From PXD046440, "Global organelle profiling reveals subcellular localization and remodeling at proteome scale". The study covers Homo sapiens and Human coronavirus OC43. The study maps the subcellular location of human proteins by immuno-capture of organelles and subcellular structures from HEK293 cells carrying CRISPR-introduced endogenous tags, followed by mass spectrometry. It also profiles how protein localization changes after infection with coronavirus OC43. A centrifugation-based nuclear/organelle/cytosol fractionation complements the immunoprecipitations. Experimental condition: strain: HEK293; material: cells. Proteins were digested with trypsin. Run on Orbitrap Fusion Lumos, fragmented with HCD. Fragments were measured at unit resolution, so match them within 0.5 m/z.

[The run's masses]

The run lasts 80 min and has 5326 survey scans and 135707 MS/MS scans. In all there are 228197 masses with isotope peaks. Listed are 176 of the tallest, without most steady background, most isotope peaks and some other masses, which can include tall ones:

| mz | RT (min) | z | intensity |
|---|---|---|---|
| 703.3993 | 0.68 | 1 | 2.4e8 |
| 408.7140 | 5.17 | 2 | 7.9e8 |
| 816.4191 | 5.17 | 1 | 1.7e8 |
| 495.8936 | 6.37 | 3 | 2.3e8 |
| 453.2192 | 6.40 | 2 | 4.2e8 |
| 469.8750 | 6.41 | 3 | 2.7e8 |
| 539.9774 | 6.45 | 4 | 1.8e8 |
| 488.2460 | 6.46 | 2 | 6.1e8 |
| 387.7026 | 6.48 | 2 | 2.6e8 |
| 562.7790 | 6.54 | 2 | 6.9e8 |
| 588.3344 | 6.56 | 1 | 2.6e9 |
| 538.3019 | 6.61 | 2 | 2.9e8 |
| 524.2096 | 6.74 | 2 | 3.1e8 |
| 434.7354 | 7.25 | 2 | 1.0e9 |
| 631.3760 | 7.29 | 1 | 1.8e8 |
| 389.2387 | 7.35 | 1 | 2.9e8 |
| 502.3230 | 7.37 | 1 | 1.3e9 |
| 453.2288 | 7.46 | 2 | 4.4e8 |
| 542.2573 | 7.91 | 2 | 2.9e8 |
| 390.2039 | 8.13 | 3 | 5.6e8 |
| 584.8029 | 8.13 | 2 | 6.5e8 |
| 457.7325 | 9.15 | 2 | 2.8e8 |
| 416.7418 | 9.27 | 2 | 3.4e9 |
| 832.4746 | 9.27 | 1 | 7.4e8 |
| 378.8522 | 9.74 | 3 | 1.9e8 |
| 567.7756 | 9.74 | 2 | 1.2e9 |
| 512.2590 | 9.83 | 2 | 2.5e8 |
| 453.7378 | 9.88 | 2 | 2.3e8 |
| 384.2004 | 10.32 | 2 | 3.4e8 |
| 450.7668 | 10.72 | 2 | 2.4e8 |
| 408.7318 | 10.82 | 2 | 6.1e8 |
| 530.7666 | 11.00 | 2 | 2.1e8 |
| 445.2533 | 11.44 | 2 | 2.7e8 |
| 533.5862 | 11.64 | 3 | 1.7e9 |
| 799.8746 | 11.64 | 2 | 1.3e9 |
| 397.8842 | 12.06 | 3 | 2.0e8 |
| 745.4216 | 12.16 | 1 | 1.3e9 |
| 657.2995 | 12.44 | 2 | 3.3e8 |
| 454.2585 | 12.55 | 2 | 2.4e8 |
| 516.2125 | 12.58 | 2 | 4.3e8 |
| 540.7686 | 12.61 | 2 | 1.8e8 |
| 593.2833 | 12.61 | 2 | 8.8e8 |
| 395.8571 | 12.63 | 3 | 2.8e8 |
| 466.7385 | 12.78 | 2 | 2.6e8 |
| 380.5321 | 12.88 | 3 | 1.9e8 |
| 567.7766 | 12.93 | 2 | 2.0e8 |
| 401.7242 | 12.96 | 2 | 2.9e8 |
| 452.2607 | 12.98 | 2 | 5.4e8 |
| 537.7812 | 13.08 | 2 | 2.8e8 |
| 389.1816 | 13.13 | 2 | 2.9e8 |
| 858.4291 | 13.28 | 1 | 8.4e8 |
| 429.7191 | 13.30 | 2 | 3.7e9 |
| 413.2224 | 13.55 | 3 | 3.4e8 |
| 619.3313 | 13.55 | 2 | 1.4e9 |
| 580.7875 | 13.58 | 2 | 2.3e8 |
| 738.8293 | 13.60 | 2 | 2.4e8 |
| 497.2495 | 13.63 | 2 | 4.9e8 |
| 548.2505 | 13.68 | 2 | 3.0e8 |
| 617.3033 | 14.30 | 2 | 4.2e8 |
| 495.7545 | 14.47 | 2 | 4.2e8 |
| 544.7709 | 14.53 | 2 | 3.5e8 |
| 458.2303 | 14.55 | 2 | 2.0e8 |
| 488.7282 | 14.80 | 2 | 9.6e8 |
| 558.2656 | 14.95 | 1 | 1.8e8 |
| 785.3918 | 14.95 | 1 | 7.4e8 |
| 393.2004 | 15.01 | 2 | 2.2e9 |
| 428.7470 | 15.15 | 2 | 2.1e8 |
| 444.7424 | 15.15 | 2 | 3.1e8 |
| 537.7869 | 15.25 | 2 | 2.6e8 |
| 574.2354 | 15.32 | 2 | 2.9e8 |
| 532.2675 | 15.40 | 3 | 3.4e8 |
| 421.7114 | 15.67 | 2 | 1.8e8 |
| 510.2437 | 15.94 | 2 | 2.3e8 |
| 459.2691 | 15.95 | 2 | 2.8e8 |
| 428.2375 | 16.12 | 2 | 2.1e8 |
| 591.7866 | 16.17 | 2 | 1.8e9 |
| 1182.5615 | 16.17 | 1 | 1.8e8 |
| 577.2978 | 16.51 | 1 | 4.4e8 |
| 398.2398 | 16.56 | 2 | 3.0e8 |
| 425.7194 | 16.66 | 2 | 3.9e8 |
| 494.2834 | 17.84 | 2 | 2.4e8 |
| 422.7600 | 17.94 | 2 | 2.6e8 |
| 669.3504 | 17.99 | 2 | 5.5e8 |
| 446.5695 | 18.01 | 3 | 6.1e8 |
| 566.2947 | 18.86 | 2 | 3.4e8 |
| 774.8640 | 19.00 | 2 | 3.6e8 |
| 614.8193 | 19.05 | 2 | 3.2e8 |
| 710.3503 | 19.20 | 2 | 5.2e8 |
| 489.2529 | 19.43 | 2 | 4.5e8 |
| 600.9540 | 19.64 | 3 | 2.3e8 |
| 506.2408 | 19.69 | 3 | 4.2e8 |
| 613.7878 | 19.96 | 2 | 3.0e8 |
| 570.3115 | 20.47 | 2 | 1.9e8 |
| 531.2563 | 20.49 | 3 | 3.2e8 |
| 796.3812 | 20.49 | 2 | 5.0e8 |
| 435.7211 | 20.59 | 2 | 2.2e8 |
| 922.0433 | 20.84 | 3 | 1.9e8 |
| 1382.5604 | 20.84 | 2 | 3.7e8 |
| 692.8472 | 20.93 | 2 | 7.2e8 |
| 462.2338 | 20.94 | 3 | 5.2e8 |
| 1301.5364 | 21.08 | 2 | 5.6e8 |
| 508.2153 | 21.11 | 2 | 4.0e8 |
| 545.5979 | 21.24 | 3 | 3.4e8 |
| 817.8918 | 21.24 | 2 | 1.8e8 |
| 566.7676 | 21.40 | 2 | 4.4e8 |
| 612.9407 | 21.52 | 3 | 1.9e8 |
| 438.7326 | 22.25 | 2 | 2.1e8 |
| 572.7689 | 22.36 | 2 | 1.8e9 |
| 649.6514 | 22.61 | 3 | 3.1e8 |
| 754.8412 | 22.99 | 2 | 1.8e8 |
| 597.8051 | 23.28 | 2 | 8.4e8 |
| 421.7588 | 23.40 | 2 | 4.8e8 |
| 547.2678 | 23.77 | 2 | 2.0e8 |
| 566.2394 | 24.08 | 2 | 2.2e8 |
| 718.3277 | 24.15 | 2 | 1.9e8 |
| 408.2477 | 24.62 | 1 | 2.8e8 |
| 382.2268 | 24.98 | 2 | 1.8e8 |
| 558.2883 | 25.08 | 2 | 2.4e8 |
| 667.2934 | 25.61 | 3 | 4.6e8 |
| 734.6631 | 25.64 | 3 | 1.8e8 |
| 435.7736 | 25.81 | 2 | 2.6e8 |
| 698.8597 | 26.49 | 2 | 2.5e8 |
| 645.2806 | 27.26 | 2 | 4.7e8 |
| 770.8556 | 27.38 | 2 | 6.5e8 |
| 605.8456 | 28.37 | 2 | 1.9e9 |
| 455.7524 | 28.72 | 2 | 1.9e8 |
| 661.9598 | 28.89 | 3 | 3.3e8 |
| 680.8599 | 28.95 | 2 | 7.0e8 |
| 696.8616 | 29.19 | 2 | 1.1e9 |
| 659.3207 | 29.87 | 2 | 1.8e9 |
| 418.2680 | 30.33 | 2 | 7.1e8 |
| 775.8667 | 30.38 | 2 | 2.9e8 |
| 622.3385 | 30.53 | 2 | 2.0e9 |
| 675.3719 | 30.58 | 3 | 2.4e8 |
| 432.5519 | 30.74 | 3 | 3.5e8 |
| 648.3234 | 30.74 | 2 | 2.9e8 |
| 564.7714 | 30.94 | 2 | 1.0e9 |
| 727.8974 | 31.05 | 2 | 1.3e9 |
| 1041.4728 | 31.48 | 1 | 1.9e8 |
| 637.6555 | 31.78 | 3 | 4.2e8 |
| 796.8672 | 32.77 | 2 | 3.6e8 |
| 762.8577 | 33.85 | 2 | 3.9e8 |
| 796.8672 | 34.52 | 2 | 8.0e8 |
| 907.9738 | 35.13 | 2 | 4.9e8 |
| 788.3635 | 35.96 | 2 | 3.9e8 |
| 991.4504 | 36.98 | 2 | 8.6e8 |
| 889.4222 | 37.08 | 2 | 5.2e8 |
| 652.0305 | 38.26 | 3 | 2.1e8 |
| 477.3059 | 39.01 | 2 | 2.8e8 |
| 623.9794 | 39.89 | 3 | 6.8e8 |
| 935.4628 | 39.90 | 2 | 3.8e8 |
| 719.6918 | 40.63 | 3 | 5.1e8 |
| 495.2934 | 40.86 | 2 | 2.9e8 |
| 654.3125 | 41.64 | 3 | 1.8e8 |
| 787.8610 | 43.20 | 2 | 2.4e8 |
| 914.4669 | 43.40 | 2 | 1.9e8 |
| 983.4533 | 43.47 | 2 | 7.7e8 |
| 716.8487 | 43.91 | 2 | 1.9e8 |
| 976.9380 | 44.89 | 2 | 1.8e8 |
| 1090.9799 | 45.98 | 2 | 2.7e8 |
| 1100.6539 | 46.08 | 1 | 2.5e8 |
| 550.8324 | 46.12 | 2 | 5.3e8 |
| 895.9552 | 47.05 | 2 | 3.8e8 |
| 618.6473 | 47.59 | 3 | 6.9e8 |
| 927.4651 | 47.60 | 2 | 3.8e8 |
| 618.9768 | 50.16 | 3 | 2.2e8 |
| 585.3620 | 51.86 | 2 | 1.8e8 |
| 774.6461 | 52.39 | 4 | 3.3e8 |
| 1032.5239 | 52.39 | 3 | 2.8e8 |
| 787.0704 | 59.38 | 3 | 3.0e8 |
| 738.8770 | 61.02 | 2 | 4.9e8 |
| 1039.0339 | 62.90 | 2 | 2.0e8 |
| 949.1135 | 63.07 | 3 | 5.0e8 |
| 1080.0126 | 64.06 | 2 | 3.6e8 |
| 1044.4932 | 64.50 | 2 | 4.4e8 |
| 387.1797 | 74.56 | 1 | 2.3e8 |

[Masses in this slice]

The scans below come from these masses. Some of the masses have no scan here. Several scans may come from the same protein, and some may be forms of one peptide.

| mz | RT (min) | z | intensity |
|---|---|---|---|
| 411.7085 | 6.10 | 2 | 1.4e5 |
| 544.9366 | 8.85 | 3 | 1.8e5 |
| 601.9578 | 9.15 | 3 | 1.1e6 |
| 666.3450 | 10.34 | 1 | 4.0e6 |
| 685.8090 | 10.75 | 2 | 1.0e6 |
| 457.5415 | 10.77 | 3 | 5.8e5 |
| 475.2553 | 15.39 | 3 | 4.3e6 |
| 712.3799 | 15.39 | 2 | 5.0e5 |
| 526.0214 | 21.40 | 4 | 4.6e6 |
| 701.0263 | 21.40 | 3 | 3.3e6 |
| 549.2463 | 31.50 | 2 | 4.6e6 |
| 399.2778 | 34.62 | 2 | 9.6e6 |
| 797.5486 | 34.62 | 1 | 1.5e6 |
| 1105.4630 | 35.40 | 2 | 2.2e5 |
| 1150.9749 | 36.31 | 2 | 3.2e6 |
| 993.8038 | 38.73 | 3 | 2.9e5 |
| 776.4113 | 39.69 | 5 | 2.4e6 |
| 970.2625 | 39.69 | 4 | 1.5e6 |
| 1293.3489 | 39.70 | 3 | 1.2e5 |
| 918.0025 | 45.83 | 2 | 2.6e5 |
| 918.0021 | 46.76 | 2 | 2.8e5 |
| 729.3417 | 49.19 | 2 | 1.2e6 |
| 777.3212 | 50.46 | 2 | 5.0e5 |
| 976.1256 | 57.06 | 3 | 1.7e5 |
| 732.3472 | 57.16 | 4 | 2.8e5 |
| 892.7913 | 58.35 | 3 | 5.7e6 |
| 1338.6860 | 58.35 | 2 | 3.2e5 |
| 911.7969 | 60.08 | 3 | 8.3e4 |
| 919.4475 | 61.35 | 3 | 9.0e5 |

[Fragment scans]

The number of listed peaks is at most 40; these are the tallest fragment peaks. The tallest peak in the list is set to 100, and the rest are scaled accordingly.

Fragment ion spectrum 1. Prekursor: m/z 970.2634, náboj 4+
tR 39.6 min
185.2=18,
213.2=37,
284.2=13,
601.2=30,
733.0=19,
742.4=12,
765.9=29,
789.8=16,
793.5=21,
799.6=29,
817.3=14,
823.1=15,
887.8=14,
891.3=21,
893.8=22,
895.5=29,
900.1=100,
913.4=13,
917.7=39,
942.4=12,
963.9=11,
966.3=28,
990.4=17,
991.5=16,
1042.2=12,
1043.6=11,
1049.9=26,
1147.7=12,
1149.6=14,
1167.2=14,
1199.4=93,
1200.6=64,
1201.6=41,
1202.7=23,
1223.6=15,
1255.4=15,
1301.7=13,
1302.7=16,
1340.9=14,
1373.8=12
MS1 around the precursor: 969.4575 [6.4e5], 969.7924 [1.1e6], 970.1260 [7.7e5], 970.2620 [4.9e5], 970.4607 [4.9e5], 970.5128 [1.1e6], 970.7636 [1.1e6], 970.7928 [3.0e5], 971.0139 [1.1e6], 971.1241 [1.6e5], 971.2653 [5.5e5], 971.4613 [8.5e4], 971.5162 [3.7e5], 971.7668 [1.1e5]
Matched peaks: 891.3 [y9+], 990.4 [y10+ +V], 601.2 [y12++ +PI], 1301.7 [y13+ +T], 1302.7 [y26++], 1147.7 [y34+++], 1199.4 [y36+++ +PG], 213.2 [b2+ +VL], 284.2 [b3+ +A], 1042.2 [b21++], 893.8 [b27+++], 185.2 [a2+], 733.0 [y7+ or b8+]
Peptide candidates:
  VLAPGASHPGEEEGARLPEGKPVQVATPIVASSEAVAEK (high, 90%)
Source protein: Rab11 family-interacting protein 5 (RAB11FIP5, Q9BXF6)

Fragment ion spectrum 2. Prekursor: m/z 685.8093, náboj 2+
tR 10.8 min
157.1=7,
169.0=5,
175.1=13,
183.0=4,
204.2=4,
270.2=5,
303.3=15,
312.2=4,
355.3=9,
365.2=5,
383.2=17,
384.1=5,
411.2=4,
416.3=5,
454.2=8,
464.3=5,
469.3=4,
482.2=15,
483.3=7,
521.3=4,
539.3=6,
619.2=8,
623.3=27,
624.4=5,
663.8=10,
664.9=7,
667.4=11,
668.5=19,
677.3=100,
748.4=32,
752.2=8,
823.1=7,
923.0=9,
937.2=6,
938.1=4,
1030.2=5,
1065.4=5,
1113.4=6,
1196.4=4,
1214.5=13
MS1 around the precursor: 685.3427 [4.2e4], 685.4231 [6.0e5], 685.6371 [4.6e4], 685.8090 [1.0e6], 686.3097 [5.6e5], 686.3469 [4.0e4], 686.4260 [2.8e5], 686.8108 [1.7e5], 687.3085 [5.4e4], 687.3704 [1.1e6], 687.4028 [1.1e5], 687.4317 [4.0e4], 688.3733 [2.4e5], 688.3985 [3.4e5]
Matched peaks: 175.1 [y1+ +R], 619.2 [y5+], 748.4 [y6+ +E], 1113.4 [y9+ +YSD], 1214.5 [y10+ +T], 623.3 [b5+], 312.2 [b5++], 752.2 [b6+ +E], 937.2 [b8+ +AN], 1065.4 [b9+ +Q], 157.1 [y1-H2O+], 416.3 [y3-H2O+], 303.3 [b5-H2O++], 624.4 [b5+ isotope], 938.1 [b8+ isotope]
Peptide candidates:
  RTYSDEANQMR (very high, 99%)
Source protein: Rab11 family-interacting protein 5 (RAB11FIP5, Q9BXF6)

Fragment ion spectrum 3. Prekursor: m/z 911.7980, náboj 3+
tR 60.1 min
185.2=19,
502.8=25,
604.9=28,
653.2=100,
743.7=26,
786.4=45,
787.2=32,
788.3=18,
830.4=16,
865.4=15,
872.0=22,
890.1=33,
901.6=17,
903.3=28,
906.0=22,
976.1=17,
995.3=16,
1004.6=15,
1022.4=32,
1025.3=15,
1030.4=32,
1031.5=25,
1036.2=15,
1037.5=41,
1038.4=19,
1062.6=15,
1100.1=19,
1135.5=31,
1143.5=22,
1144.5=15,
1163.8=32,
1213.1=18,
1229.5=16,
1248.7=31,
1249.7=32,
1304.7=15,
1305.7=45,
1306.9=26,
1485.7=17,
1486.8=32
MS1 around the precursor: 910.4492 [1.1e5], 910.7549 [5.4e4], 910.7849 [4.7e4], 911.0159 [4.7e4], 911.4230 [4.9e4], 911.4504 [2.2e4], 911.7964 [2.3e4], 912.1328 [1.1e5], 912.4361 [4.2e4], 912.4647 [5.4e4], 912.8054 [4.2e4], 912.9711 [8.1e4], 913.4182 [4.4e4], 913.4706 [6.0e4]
Matched peaks: -
Peptide candidates: not identified

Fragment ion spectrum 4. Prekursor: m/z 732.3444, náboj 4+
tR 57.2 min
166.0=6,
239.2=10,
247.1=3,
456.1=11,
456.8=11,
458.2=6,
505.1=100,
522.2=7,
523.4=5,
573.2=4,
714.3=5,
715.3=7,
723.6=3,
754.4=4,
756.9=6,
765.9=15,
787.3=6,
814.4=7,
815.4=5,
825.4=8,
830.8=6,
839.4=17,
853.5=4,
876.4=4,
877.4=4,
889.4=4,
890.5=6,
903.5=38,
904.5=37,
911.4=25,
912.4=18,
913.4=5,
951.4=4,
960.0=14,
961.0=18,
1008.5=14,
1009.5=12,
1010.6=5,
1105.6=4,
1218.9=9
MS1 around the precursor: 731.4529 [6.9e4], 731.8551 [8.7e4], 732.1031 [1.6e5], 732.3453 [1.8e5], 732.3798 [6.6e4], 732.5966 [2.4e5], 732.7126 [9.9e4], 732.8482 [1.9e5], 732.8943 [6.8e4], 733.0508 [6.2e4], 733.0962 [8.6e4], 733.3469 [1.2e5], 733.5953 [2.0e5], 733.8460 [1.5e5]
Matched peaks: 458.2 [y4+], 573.2 [y5+ +D], 911.4 [y9+], 1008.5 [y10+ +P], 239.2 [b2+ +TH], 456.1 [b4+ +GC[+57.0215]], 903.5 [b14++], 960.0 [b15++ +L], 912.4 [y9+ isotope]
Peptide candidates:
  THGC[+57.0215]PEWREEC[+57.0215]SFELPPGALDGLLR (high, 90%)
Source protein: Rab11 family-interacting protein 5 (RAB11FIP5, Q9BXF6)

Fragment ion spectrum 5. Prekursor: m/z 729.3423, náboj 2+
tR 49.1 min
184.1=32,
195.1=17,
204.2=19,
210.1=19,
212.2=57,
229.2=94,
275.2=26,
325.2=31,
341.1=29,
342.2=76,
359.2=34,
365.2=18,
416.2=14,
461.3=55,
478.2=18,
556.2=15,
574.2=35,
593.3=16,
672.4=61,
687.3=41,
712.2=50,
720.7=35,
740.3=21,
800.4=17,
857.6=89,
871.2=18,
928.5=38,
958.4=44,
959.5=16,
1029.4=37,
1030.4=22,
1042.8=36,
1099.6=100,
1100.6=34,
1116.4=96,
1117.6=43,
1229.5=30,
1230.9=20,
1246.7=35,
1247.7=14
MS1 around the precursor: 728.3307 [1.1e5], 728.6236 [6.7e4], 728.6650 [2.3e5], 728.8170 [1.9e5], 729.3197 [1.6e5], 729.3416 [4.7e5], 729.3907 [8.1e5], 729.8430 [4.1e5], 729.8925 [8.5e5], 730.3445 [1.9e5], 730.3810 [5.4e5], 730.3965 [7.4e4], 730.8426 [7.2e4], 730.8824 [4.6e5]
Matched peaks: 365.2 [y3+ +SMK], 478.2 [y4+ +L], 593.3 [y5+ +D], 740.3 [y6+ +F], 871.2 [y7+ +M], 958.4 [y8+ +S], 1029.4 [y9+ +A], 1116.4 [y10+ +S], 1229.5 [y11+ +L], 672.4 [y12++ +N], 229.2 [b2+ +NN], 342.2 [b3+ +L], 325.2 [b3-NH3+], 959.5 [y8+ isotope], 1030.4 [y9+ isotope], 1117.6 [y10+ isotope]
Peptide candidates:
  NNLSASMFDLSMK (very high, 99%)
Source protein: Rab11 family-interacting protein 5 (RAB11FIP5, Q9BXF6)

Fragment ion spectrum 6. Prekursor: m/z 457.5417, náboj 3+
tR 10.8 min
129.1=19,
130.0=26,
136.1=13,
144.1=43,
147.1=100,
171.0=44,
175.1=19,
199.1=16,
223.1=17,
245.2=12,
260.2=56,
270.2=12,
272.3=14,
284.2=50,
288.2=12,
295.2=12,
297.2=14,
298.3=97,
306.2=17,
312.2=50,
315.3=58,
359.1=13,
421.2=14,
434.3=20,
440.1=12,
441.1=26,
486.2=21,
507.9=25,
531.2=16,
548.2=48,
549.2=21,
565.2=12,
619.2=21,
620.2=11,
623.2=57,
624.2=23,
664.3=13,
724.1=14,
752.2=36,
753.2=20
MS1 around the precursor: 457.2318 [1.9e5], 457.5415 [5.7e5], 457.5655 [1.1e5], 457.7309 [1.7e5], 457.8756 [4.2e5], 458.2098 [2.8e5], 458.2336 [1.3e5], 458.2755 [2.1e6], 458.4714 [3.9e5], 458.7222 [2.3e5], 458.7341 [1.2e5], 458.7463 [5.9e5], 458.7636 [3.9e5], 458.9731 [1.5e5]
Same neutral mass as scan 2, at another charge and at about the same time. Shared peaks include that scan's b5+, b5++, b6+, y1+ and y5+.
Matched peaks: 175.1 [y1+ +R], 306.2 [y2+ +M], 434.3 [y3+ +Q], 548.2 [y4+ +N], 619.2 [y5+ +A], 421.2 [b3+ +RTY], 623.2 [b5+ +SD], 312.2 [b5++], 752.2 [b6+ +E], 531.2 [y4-NH3+], 129.1 [a1+], 136.1 [Y immonium], 549.2 [y4+ isotope], 624.2 [b5+ isotope], 753.2 [b6+ isotope]
Peptide candidates:
  RTYSDEANQMR (very high, 99%)
Source protein: Rab11 family-interacting protein 5 (RAB11FIP5, Q9BXF6)

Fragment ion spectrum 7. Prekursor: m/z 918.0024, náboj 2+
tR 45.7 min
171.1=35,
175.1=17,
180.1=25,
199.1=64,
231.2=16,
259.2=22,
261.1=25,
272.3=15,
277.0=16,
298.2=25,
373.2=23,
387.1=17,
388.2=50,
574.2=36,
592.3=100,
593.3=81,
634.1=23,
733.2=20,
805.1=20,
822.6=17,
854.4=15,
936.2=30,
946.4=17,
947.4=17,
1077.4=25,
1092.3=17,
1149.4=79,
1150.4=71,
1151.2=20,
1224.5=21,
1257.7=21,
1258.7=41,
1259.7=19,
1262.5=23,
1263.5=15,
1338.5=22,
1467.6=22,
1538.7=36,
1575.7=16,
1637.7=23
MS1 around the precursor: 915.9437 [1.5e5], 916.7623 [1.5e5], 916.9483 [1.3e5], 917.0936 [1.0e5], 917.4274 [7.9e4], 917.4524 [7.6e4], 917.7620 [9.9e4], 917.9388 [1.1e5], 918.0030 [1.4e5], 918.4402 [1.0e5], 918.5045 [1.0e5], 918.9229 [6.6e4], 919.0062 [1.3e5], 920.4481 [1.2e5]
Matched peaks: 592.3 [y6+], 946.4 [y9+ +LQI], 1257.7 [y12+ +PTL], 261.1 [b2+ +IM[+15.9949]], 574.2 [y6-H2O+]
Peptide candidates:
  IM[+15.9949]ETSPTLLQIPPGPPK (high, 90%)
Source protein: Rab11 family-interacting protein 5 (RAB11FIP5, Q9BXF6)

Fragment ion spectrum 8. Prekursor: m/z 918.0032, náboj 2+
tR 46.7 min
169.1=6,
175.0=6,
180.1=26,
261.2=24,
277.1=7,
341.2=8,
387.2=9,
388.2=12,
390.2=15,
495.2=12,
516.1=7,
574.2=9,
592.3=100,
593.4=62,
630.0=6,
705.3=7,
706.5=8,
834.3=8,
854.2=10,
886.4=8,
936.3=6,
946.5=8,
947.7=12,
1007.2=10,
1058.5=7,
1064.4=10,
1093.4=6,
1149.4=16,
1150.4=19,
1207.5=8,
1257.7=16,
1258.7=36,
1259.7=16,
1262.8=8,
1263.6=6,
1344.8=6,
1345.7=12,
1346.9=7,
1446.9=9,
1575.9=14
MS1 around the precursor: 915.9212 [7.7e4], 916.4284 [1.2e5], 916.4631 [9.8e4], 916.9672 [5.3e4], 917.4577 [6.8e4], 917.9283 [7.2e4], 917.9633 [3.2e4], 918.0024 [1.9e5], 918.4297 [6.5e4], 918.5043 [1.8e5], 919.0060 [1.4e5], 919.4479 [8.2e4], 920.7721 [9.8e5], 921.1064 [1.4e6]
The same precursor as scan 7. Recurring here: that scan's b2+, y6+, y9+ and y12+.
Matched peaks: 341.2 [y3+ +PPK], 495.2 [y5+ +PG], 592.3 [y6+ +P], 705.3 [y7+ +I], 946.5 [y9+ +LQ], 1257.7 [y12+ +PTL], 1344.8 [y13+ +S], 261.2 [b2+ +IM[+15.9949]], 390.2 [b3+ +E], 574.2 [y6-H2O+]
Peptide candidates:
  IM[+15.9949]ETSPTLLQIPPGPPK (very high, 99%)
Source protein: Rab11 family-interacting protein 5 (RAB11FIP5, Q9BXF6)

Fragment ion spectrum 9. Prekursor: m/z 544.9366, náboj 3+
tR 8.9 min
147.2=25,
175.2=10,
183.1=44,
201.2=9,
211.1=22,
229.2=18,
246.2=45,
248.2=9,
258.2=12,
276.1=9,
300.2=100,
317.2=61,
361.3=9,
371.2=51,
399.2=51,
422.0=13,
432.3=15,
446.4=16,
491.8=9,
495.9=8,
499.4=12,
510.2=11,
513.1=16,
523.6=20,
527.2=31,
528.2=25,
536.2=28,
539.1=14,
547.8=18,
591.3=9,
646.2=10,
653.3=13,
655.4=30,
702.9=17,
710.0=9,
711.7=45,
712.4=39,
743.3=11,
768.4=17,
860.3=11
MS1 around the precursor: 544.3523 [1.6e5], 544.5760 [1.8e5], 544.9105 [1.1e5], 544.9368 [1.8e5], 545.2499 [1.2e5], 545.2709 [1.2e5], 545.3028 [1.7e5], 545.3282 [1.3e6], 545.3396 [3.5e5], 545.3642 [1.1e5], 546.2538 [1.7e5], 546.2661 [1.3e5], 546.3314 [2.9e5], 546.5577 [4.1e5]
Matched peaks: 147.2 [y1+ +K], 276.1 [y2+ +E], 860.3 [y8+], 547.8 [y10++ +PH], 591.3 [y11++ +S], 655.4 [y13++ +GA], 711.7 [y14++ +L], 768.4 [y15++ +I], 211.1 [b2+ +PI], 258.2 [y2-H2O+], 183.1 [a2+], 499.4 [y9++ or b10++]
Peptide candidates:
  PILGASPHHSSSGEEK (very high, 99%)
Source protein: Rab11 family-interacting protein 5 (RAB11FIP5, Q9BXF6)

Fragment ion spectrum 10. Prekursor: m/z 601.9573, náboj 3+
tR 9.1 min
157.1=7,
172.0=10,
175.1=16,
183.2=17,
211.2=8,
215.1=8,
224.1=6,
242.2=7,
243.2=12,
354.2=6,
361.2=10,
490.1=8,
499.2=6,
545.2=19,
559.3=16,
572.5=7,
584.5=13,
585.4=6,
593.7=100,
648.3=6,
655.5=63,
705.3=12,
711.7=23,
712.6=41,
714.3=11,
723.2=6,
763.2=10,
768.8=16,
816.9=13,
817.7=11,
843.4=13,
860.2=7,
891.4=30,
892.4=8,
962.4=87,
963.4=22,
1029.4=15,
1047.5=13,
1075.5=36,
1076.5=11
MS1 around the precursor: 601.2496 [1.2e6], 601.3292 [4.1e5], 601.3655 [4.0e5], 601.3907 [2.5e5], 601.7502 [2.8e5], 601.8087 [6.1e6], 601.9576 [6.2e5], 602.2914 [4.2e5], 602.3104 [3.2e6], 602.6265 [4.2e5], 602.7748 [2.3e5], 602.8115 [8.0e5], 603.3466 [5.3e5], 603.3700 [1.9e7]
Matched peaks: 723.2 [y7+], 860.2 [y8+ +H], 499.2 [y9++ +H], 655.5 [y13++], 711.7 [y14++ +L], 768.8 [y15++ +I], 816.9 [y16++ +P], 545.2 [y16+++], 172.0 [b2+ +[+57.0215]-GG], 361.2 [b11+++], 705.3 [y7-H2O+], 843.4 [y8-NH3+], 354.2 [a4+]
Peptide candidates:
  [+57.0215]-GGPILGASPHHSSSGEEK (very low, 35%)
  another sequence or form (moderate, 65%)
Source protein: Rab11 family-interacting protein 5 (RAB11FIP5, Q9BXF6), if the peptide is right

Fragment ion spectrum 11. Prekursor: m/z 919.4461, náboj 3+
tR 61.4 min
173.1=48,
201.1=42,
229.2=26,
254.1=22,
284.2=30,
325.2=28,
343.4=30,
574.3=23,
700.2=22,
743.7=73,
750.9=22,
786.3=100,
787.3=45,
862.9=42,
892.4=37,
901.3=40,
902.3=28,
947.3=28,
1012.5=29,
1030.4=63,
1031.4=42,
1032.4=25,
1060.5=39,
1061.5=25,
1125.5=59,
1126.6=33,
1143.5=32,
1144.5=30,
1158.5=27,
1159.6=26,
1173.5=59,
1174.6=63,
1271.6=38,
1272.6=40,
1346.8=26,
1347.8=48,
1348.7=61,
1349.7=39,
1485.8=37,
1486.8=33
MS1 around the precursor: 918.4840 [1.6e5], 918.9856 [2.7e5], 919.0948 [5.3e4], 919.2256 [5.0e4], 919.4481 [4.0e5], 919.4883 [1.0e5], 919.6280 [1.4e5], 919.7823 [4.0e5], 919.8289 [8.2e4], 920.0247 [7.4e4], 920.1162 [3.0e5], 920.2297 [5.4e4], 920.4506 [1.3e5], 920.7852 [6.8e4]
Matched peaks: 574.3 [y6+], 786.3 [y8+ +PD], 901.3 [y9+ +D], 1030.4 [y10+ +E], 1143.5 [y11+ +I], 1485.8 [y15+], 743.7 [y15++], 892.4 [y18++ +AIL], 325.2 [b5++], 1158.5 [b10+], 1271.6 [b11+ +L], 1012.5 [y10-H2O+], 1125.5 [y11-H2O+], 947.3 [b9-H3PO4+], 1060.5 [b10-H3PO4+], 1173.5 [b11-H3PO4+], 787.3 [y8+ isotope], 902.3 [y9+ isotope], 1031.4 [y10+ isotope], 1061.5 [b10-H3PO4+ isotope], 1126.6 [y11-H2O+ isotope], 1486.8 [y15+ isotope]
Peptide candidates:
  KYDLES[+79.9663]ASAILPSSAIEDPDLGSLGK (low, 50%)
  KYDLESAS[+79.9663]AILPSSAIEDPDLGSLGK (very low, 35%)
  another sequence or form (very low, 15%)
The fragments leave the site open.
Source protein: Rab11 family-interacting protein 5 (RAB11FIP5, Q9BXF6)

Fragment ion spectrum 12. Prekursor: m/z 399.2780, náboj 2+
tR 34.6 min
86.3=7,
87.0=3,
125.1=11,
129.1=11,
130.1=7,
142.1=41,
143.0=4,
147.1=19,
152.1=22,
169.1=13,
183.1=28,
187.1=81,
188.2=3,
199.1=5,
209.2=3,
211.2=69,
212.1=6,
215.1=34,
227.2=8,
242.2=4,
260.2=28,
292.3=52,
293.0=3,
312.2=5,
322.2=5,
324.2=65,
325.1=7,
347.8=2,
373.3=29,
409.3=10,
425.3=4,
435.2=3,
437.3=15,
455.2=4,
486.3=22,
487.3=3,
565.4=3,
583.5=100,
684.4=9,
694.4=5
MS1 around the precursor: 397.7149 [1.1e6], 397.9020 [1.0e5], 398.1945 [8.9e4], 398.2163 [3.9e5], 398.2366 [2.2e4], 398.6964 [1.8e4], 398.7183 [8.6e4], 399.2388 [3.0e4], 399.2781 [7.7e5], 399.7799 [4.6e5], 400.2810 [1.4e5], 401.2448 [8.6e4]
Matched peaks: 147.1 [y1+ +K], 260.2 [y2+ +L], 373.3 [y3+ +I], 486.3 [y4+ +L], 583.5 [y5+ +P], 292.3 [y5++], 684.4 [y6+ +T], 215.1 [b2+ +LT], 312.2 [b3+ +P], 425.3 [b4+ +L], 129.1 [y1-H2O+], 242.2 [y2-H2O+], 565.4 [y5-H2O+], 187.1 [a2+], 487.3 [y4+ isotope]
Peptide candidates:
  LTPLILK (high, 85%)
  TLPILLK (very low, 5%)
The fragments do not clearly separate these candidates.

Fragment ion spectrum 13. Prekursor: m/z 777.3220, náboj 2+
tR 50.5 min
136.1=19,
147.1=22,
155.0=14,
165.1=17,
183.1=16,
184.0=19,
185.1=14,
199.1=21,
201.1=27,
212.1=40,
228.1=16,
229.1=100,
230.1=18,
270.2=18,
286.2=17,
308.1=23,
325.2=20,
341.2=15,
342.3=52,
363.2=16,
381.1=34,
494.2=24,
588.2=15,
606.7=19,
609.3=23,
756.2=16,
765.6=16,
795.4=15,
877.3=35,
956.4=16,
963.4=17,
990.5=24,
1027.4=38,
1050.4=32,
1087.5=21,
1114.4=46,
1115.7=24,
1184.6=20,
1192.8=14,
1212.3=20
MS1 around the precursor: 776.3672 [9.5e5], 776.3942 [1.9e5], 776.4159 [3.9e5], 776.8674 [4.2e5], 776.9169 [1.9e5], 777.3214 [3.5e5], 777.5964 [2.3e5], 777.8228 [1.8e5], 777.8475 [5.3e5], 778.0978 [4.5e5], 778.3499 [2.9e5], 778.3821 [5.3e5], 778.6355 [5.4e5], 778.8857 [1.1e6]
Compared with scan 5, the neutral mass is about 95.96 Da heavier. Shared peaks include that scan's b2+ and b3+. Shifted by that mass: that scan's y10+ to 1212.3.
Matched peaks: 147.1 [y1+ +K], 381.1 [y3+ +SM[+15.9949]], 494.2 [y4+ +L], 609.3 [y5+ +D], 756.2 [y6+ +F], 1212.3 [y10+], 606.7 [y10++], 229.1 [b2+ +NN], 342.3 [b3+ +L], 363.2 [y3-H2O+], 956.4 [y8-H3PO4+], 1027.4 [y9-H3PO4+], 1114.4 [y10-H3PO4+], 212.1 [b2-NH3+], 325.2 [b3-NH3+], 201.1 [a2+]
Peptide candidates:
  NNLSAS[+79.9663]MFDLSM[+15.9949]K (high, 95%)
Source protein: Rab11 family-interacting protein 5 (RAB11FIP5, Q9BXF6)

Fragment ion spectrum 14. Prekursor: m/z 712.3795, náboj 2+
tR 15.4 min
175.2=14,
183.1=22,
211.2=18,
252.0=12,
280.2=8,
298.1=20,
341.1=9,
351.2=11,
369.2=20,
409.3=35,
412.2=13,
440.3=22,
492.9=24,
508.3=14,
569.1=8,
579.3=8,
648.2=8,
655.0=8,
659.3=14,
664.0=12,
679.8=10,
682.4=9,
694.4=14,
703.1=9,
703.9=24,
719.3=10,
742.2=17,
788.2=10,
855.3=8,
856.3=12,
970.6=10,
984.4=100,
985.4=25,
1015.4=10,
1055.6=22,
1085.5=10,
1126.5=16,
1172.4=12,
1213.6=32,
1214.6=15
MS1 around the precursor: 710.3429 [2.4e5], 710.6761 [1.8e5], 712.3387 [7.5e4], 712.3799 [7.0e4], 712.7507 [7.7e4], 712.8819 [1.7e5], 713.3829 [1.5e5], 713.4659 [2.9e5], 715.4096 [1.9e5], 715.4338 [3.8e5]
Matched peaks: 659.3 [y6+], 984.4 [y9+ +PVE], 492.9 [y9++], 1055.6 [y10+ +A], 1126.5 [y11+ +A], 1213.6 [y12+ +S], 664.0 [y13++ +L], 211.2 [b2+ +PL], 298.1 [b3+ +S], 369.2 [b4+ +A], 440.3 [b5+ +A], 655.0 [y13-H2O++], 280.2 [b3-H2O+], 351.2 [b4-H2O+], 183.1 [a2+], 412.2 [a5+], 985.4 [y9+ isotope], 1214.6 [y12+ isotope]
Peptide candidates:
  PLSAAPVEGSPDRK (very high, 99%)
Source protein: Rab11 family-interacting protein 5 (RAB11FIP5, Q9BXF6)

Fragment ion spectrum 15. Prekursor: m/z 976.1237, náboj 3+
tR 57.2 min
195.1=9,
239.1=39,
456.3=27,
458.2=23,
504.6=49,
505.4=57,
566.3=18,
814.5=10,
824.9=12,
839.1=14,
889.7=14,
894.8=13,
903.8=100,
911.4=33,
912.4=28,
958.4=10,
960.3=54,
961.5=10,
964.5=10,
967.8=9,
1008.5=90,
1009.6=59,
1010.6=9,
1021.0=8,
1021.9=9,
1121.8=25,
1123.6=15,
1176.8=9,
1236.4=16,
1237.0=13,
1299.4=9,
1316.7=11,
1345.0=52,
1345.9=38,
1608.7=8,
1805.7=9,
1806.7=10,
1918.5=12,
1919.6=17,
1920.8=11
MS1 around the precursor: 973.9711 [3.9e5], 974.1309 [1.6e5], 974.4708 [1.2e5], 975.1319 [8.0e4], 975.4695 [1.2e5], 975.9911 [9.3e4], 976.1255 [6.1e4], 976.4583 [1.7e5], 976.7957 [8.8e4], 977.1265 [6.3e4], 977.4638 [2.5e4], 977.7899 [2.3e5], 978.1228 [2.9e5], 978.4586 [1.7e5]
The same neutral mass as scan 4, in a different charge state and at about the same time. Shared peaks include scan 4's b2+, b14++, b15++, y4+, y9+ and y10+.
Matched peaks: 458.2 [y4+], 814.5 [y8+], 911.4 [y9+ +P], 1008.5 [y10+ +P], 1121.8 [y11+ +L], 1236.4 [y21++], 1345.0 [y23++ +GC[+57.0215]], 239.1 [b2+ +TH], 839.1 [b13++], 1805.7 [b14+ +E], 903.8 [b14++], 1918.5 [b15+ +L], 960.3 [b15++], 1021.0 [y18-H2O++], 456.3 [y9++ or b4+], 504.6 [y10++ or b12-H2O+++], 894.8 [b14-NH3++ or b14-H2O++], 1009.6 [y10+ isotope], 1806.7 [b14+ isotope], 1919.6 [b15+ isotope]
Peptide candidates:
  THGC[+57.0215]PEWREEC[+57.0215]SFELPPGALDGLLR (high, 90%)
Source protein: Rab11 family-interacting protein 5 (RAB11FIP5, Q9BXF6)

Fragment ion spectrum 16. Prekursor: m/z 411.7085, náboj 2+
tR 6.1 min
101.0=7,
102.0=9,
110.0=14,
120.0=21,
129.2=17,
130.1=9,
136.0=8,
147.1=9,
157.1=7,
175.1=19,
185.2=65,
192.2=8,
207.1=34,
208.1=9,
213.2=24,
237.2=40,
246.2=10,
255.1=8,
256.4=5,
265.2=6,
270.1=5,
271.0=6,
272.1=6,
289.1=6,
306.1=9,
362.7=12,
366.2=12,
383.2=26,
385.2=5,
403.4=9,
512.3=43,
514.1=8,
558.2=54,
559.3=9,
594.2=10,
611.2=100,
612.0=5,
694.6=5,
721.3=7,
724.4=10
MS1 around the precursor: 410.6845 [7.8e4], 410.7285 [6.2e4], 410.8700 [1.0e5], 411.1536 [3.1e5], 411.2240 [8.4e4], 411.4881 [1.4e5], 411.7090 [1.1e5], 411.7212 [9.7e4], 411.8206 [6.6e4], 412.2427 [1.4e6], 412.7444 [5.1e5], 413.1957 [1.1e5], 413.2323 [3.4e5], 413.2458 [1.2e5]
Matched peaks: 175.1 [y1+ +R], 272.1 [y2+ +P], 558.2 [y5+ +GQT], 721.3 [y6+ +Y], 265.2 [b2+ +TY], 157.1 [y1-H2O+], 255.1 [y2-NH3+], 237.2 [a2+], 136.0 [Y immonium], 559.3 [y5+ isotope]
Peptide candidates:
  TYGQTPR (high, 90%)
Source protein: Lysosomal-trafficking regulator (LYST, Q99698)

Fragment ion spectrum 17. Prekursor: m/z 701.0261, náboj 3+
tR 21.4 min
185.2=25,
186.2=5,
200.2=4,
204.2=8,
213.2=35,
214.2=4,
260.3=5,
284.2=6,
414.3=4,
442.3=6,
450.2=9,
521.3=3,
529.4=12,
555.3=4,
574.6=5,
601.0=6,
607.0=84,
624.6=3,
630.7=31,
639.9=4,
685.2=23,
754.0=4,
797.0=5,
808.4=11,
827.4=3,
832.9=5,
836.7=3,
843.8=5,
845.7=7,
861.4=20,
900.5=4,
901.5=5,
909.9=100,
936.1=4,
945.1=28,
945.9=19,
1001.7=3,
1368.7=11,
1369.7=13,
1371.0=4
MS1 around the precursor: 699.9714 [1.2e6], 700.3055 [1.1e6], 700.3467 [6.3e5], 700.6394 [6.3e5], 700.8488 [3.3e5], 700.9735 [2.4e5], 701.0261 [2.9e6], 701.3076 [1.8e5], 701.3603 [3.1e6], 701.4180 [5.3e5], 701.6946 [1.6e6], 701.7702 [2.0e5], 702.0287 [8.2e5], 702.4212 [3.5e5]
Against scan 1, the neutral mass is about 1776.97 Da lighter. Shared peaks include that scan's b2+ and b3+. Shifted by that mass, divided by the ion's charge: scan 1's y26++ to 414.3 (y8++ here), y36+++ to 607.0 (y18+++ here).
Matched peaks: 204.2 [y2+ +GK], 414.3 [y8++], 1368.7 [y13+], 685.2 [y13++], 797.0 [y15++ +SH], 861.4 [y17++ +GA], 574.6 [y17+++], 607.0 [y18+++ +P], 945.1 [y19++ +A], 630.7 [y19+++], 1001.7 [y20++ +L], 213.2 [b2+ +VL], 284.2 [b3+ +A], 836.7 [b17++], 900.5 [y18-H2O++], 936.1 [y19-H2O++], 185.2 [a2+]
Peptide candidates:
  VLAPGASHPGEEEGARLPEGK (very high, 99%)
Source protein: Rab11 family-interacting protein 5 (RAB11FIP5, Q9BXF6)

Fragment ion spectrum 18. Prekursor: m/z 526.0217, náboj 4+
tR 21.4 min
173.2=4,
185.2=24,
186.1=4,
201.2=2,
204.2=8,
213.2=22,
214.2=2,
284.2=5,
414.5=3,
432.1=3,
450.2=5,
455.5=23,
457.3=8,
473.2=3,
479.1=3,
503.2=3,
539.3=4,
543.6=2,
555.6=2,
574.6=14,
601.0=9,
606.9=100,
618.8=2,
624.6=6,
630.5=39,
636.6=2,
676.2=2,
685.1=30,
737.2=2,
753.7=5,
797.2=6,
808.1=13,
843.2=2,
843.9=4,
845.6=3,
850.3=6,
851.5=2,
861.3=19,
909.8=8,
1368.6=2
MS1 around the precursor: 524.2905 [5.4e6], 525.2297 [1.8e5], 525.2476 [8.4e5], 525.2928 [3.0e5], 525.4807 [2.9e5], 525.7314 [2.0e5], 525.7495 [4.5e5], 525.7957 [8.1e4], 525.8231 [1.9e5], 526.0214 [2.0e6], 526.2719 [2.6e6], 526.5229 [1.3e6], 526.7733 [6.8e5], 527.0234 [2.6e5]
Same neutral mass as scan 17, at another charge and at about the same time. Recurring here: that scan's y8++, y13+, y13++, y15++, y17++, y17+++, y18+++ and y19+++.
Matched peaks: 204.2 [y2+ +GK], 414.5 [y8++], 636.6 [y12++], 1368.6 [y13+ +P], 685.1 [y13++], 797.2 [y15++ +SH], 555.6 [y16+++ +A], 861.3 [y17++ +G], 574.6 [y17+++], 909.8 [y18++ +P], 606.9 [y18+++], 630.5 [y19+++ +A], 213.2 [b2+ +VL], 284.2 [b3+ +A], 185.2 [a2+], 601.0 [y18-H2O+++ or y18-NH3+++]
Peptide candidates:
  VLAPGASHPGEEEGARLPEGK (very high, 99%)
Source protein: Rab11 family-interacting protein 5 (RAB11FIP5, Q9BXF6)

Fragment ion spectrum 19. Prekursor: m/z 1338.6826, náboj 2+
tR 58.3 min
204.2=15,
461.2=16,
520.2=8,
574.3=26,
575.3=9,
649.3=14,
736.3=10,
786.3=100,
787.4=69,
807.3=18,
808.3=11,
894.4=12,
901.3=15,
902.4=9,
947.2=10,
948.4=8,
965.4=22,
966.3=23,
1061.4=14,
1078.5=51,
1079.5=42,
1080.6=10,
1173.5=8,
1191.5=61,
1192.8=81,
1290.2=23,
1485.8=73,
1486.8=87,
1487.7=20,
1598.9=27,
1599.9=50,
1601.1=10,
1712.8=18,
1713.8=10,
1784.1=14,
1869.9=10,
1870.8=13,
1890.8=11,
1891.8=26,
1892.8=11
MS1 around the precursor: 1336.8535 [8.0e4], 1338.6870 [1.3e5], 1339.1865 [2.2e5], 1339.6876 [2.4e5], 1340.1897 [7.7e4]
Matched peaks: 204.2 [y2+ +GK], 461.2 [y5+ +GSL], 574.3 [y6+ +L], 786.3 [y8+ +PD], 901.3 [y9+ +D], 1485.8 [y15+], 1598.9 [y16+ +L], 1869.9 [y19+ +SAI], 1192.8 [y24++], 520.2 [b4+], 649.3 [b5+ +E], 736.3 [b6+ +S], 807.3 [b7+ +A], 894.4 [b8+ +S], 965.4 [b9+ +A], 1078.5 [b10+ +I], 1191.5 [b11+ +L], 1890.8 [b18+], 1061.4 [b10-NH3+], 1173.5 [b11-H2O+], 575.3 [y6+ isotope], 808.3 [b7+ isotope], 902.4 [y9+ isotope], 1079.5 [b10+ isotope], 1870.8 [y19+ isotope]
Peptide candidates:
  KYDLESASAILPSSAIEDPDLGSLGK (very high, 99%)
Source protein: Rab11 family-interacting protein 5 (RAB11FIP5, Q9BXF6)

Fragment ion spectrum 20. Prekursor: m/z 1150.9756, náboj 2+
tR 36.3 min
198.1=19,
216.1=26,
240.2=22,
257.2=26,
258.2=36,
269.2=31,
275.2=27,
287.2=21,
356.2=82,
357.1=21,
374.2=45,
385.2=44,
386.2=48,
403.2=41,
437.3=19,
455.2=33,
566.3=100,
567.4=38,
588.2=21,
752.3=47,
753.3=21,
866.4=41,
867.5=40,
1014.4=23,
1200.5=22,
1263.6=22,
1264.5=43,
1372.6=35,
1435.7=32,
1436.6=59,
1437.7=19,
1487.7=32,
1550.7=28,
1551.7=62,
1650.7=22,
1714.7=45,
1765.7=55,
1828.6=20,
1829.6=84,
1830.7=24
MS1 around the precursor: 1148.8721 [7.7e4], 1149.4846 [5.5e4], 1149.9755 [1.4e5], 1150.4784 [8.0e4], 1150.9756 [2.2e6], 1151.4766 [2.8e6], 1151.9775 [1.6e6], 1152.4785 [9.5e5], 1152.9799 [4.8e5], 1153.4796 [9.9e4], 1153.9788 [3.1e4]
Matched peaks: 275.2 [y2+ +QK], 403.2 [y3+ +Q], 566.3 [y4+ +Y], 752.3 [y5+ +W], 1263.6 [y9+], 1435.7 [y11+ +GD], 1550.7 [y12+ +D], 1828.6 [y14+ +DY], 287.2 [b3+ +ASQ], 374.2 [b4+ +S], 588.2 [b6+ +VD], 257.2 [y2-H2O+], 258.2 [y2-NH3+], 385.2 [y3-H2O+], 269.2 [b3-H2O+], 356.2 [b4-H2O+], 455.2 [b5-H2O+], 866.4 [b8+ or y6+], 567.4 [y4+ isotope], 753.3 [y5+ isotope]
Peptide candidates:
  ASQSVDYDGDSYM[+15.9949]NWYQQK (very high, 99%)

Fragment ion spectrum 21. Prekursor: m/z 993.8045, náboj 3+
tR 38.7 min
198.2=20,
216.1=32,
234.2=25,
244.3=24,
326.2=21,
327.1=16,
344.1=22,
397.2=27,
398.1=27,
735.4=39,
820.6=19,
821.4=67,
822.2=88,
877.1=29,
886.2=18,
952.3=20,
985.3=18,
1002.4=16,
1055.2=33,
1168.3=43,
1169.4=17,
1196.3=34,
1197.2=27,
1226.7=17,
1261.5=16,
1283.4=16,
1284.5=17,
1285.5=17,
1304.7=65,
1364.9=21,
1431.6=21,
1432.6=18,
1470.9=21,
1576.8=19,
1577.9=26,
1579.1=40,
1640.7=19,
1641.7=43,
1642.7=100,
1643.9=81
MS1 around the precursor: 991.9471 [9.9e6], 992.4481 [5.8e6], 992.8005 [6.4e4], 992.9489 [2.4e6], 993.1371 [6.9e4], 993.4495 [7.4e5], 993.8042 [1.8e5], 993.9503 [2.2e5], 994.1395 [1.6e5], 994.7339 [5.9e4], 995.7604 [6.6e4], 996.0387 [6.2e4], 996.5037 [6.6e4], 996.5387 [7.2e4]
Matched peaks: 1002.4 [y9+], 735.4 [y13++], 1055.2 [y19++], 1196.3 [y23++], 216.1 [a3+], 344.1 [a4+], 244.3 [y2+ or b3+]
Peptide candidates:
  GSVQSEGPGAPAHSC[+57.0215]SPPC[+57.0215]LSTSLQEIPK picked at isotope +1 (low, 50%)
  another sequence or form (low, 50%)
Source protein: Phosphatidylinositol polyphosphate 5-phosphatase type IV (INPP5E, Q9NRR6), if the peptide is right

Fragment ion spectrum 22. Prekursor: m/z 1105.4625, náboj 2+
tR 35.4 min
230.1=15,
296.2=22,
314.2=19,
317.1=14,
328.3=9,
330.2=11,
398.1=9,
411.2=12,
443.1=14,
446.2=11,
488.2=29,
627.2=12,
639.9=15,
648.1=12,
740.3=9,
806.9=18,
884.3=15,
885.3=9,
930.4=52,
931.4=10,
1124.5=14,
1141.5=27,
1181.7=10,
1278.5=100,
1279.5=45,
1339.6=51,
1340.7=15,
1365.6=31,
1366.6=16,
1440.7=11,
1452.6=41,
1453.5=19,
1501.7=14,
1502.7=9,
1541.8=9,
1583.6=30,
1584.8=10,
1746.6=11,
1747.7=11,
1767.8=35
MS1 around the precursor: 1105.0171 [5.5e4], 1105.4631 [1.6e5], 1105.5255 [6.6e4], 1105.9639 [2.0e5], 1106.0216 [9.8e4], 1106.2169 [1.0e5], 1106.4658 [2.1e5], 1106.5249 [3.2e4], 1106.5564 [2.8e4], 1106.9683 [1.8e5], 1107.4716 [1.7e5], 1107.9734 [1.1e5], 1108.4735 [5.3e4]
Matched peaks: 488.2 [y4+], 648.1 [y5+ +C[+57.0215]], 1124.5 [y9+], 1181.7 [y10+ +G], 1278.5 [y11+ +P], 639.9 [y11++], 1365.6 [y12+ +S], 1452.6 [y13+ +S], 1583.6 [y14+ +M], 1746.6 [y15+ +Y], 230.1 [b2+ +TQ], 317.1 [b3+ +S], 627.2 [b5+ +FY], 446.2 [b4-H2O+], 740.3 [b6-H2O+], 1279.5 [y11+ isotope], 1366.6 [y12+ isotope], 1453.5 [y13+ isotope], 1584.8 [y14+ isotope], 1747.7 [y15+ isotope]
Peptide candidates:
  TQSFYMSSPGPSEYC[+57.0215]PSER (very high, 99%)
Source protein: Protein spire homolog 1 (SPIRE1, Q08AE8)

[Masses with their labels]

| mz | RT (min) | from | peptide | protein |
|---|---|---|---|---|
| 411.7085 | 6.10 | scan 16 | TYGQTPR | LYST |
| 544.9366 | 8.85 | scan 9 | PILGASPHHSSSGEEK | RAB11FIP5 |
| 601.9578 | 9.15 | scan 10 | [+57.0215]-GGPILGASPHHSSSGEEK (only a guess) | RAB11FIP5, if the peptide is right |
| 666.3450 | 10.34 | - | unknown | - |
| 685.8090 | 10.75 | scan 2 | RTYSDEANQMR | RAB11FIP5 |
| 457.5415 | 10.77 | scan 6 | RTYSDEANQMR | RAB11FIP5 |
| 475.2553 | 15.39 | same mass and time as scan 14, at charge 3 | PLSAAPVEGSPDRK | RAB11FIP5 |
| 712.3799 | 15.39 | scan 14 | PLSAAPVEGSPDRK | RAB11FIP5 |
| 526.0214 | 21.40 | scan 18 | VLAPGASHPGEEEGARLPEGK | RAB11FIP5 |
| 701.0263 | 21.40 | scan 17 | VLAPGASHPGEEEGARLPEGK | RAB11FIP5 |
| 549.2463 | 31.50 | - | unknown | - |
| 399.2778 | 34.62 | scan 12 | LTPLILK | - |
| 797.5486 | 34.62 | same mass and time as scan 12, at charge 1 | LTPLILK | - |
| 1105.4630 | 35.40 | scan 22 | TQSFYMSSPGPSEYC[+57.0215]PSER | SPIRE1 |
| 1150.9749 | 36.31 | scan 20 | ASQSVDYDGDSYM[+15.9949]NWYQQK | - |
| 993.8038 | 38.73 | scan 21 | GSVQSEGPGAPAHSC[+57.0215]SPPC[+57.0215]LSTSLQEIPK picked at isotope +1 (uncertain) | INPP5E, if the peptide is right |
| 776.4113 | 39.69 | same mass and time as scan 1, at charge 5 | VLAPGASHPGEEEGARLPEGKPVQVATPIVASSEAVAEK | RAB11FIP5 |
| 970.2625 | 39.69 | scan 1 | VLAPGASHPGEEEGARLPEGKPVQVATPIVASSEAVAEK | RAB11FIP5 |
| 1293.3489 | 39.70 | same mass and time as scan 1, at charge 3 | VLAPGASHPGEEEGARLPEGKPVQVATPIVASSEAVAEK | RAB11FIP5 |
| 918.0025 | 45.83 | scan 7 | IM[+15.9949]ETSPTLLQIPPGPPK | RAB11FIP5 |
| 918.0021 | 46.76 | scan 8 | IM[+15.9949]ETSPTLLQIPPGPPK | RAB11FIP5 |
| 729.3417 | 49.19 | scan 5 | NNLSASMFDLSMK | RAB11FIP5 |
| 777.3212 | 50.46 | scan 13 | NNLSAS[+79.9663]MFDLSM[+15.9949]K | RAB11FIP5 |
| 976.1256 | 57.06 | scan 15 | THGC[+57.0215]PEWREEC[+57.0215]SFELPPGALDGLLR | RAB11FIP5 |
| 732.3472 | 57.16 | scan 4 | THGC[+57.0215]PEWREEC[+57.0215]SFELPPGALDGLLR | RAB11FIP5 |
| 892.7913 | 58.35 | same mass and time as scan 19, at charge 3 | KYDLESASAILPSSAIEDPDLGSLGK | RAB11FIP5 |
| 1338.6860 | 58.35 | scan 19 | KYDLESASAILPSSAIEDPDLGSLGK | RAB11FIP5 |
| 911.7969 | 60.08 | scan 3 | unknown | - |
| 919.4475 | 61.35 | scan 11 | KYDLES[+79.9663]ASAILPSSAIEDPDLGSLGK (site uncertain) | RAB11FIP5 |

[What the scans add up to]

- Scans 1, 2, 4, 5, 6, 7, 8, 9, 11, 13, 14, 15, 17, 18 and 19: 9 peptides of Rab11 family-interacting protein 5 (RAB11FIP5, Q9BXF6). These scans cover residues 63-87, 171-183, 202-227, 304-314, 412-450, 489-504, 529-542 and 637-653 of its 653 residues. Scan 10 may belong here too.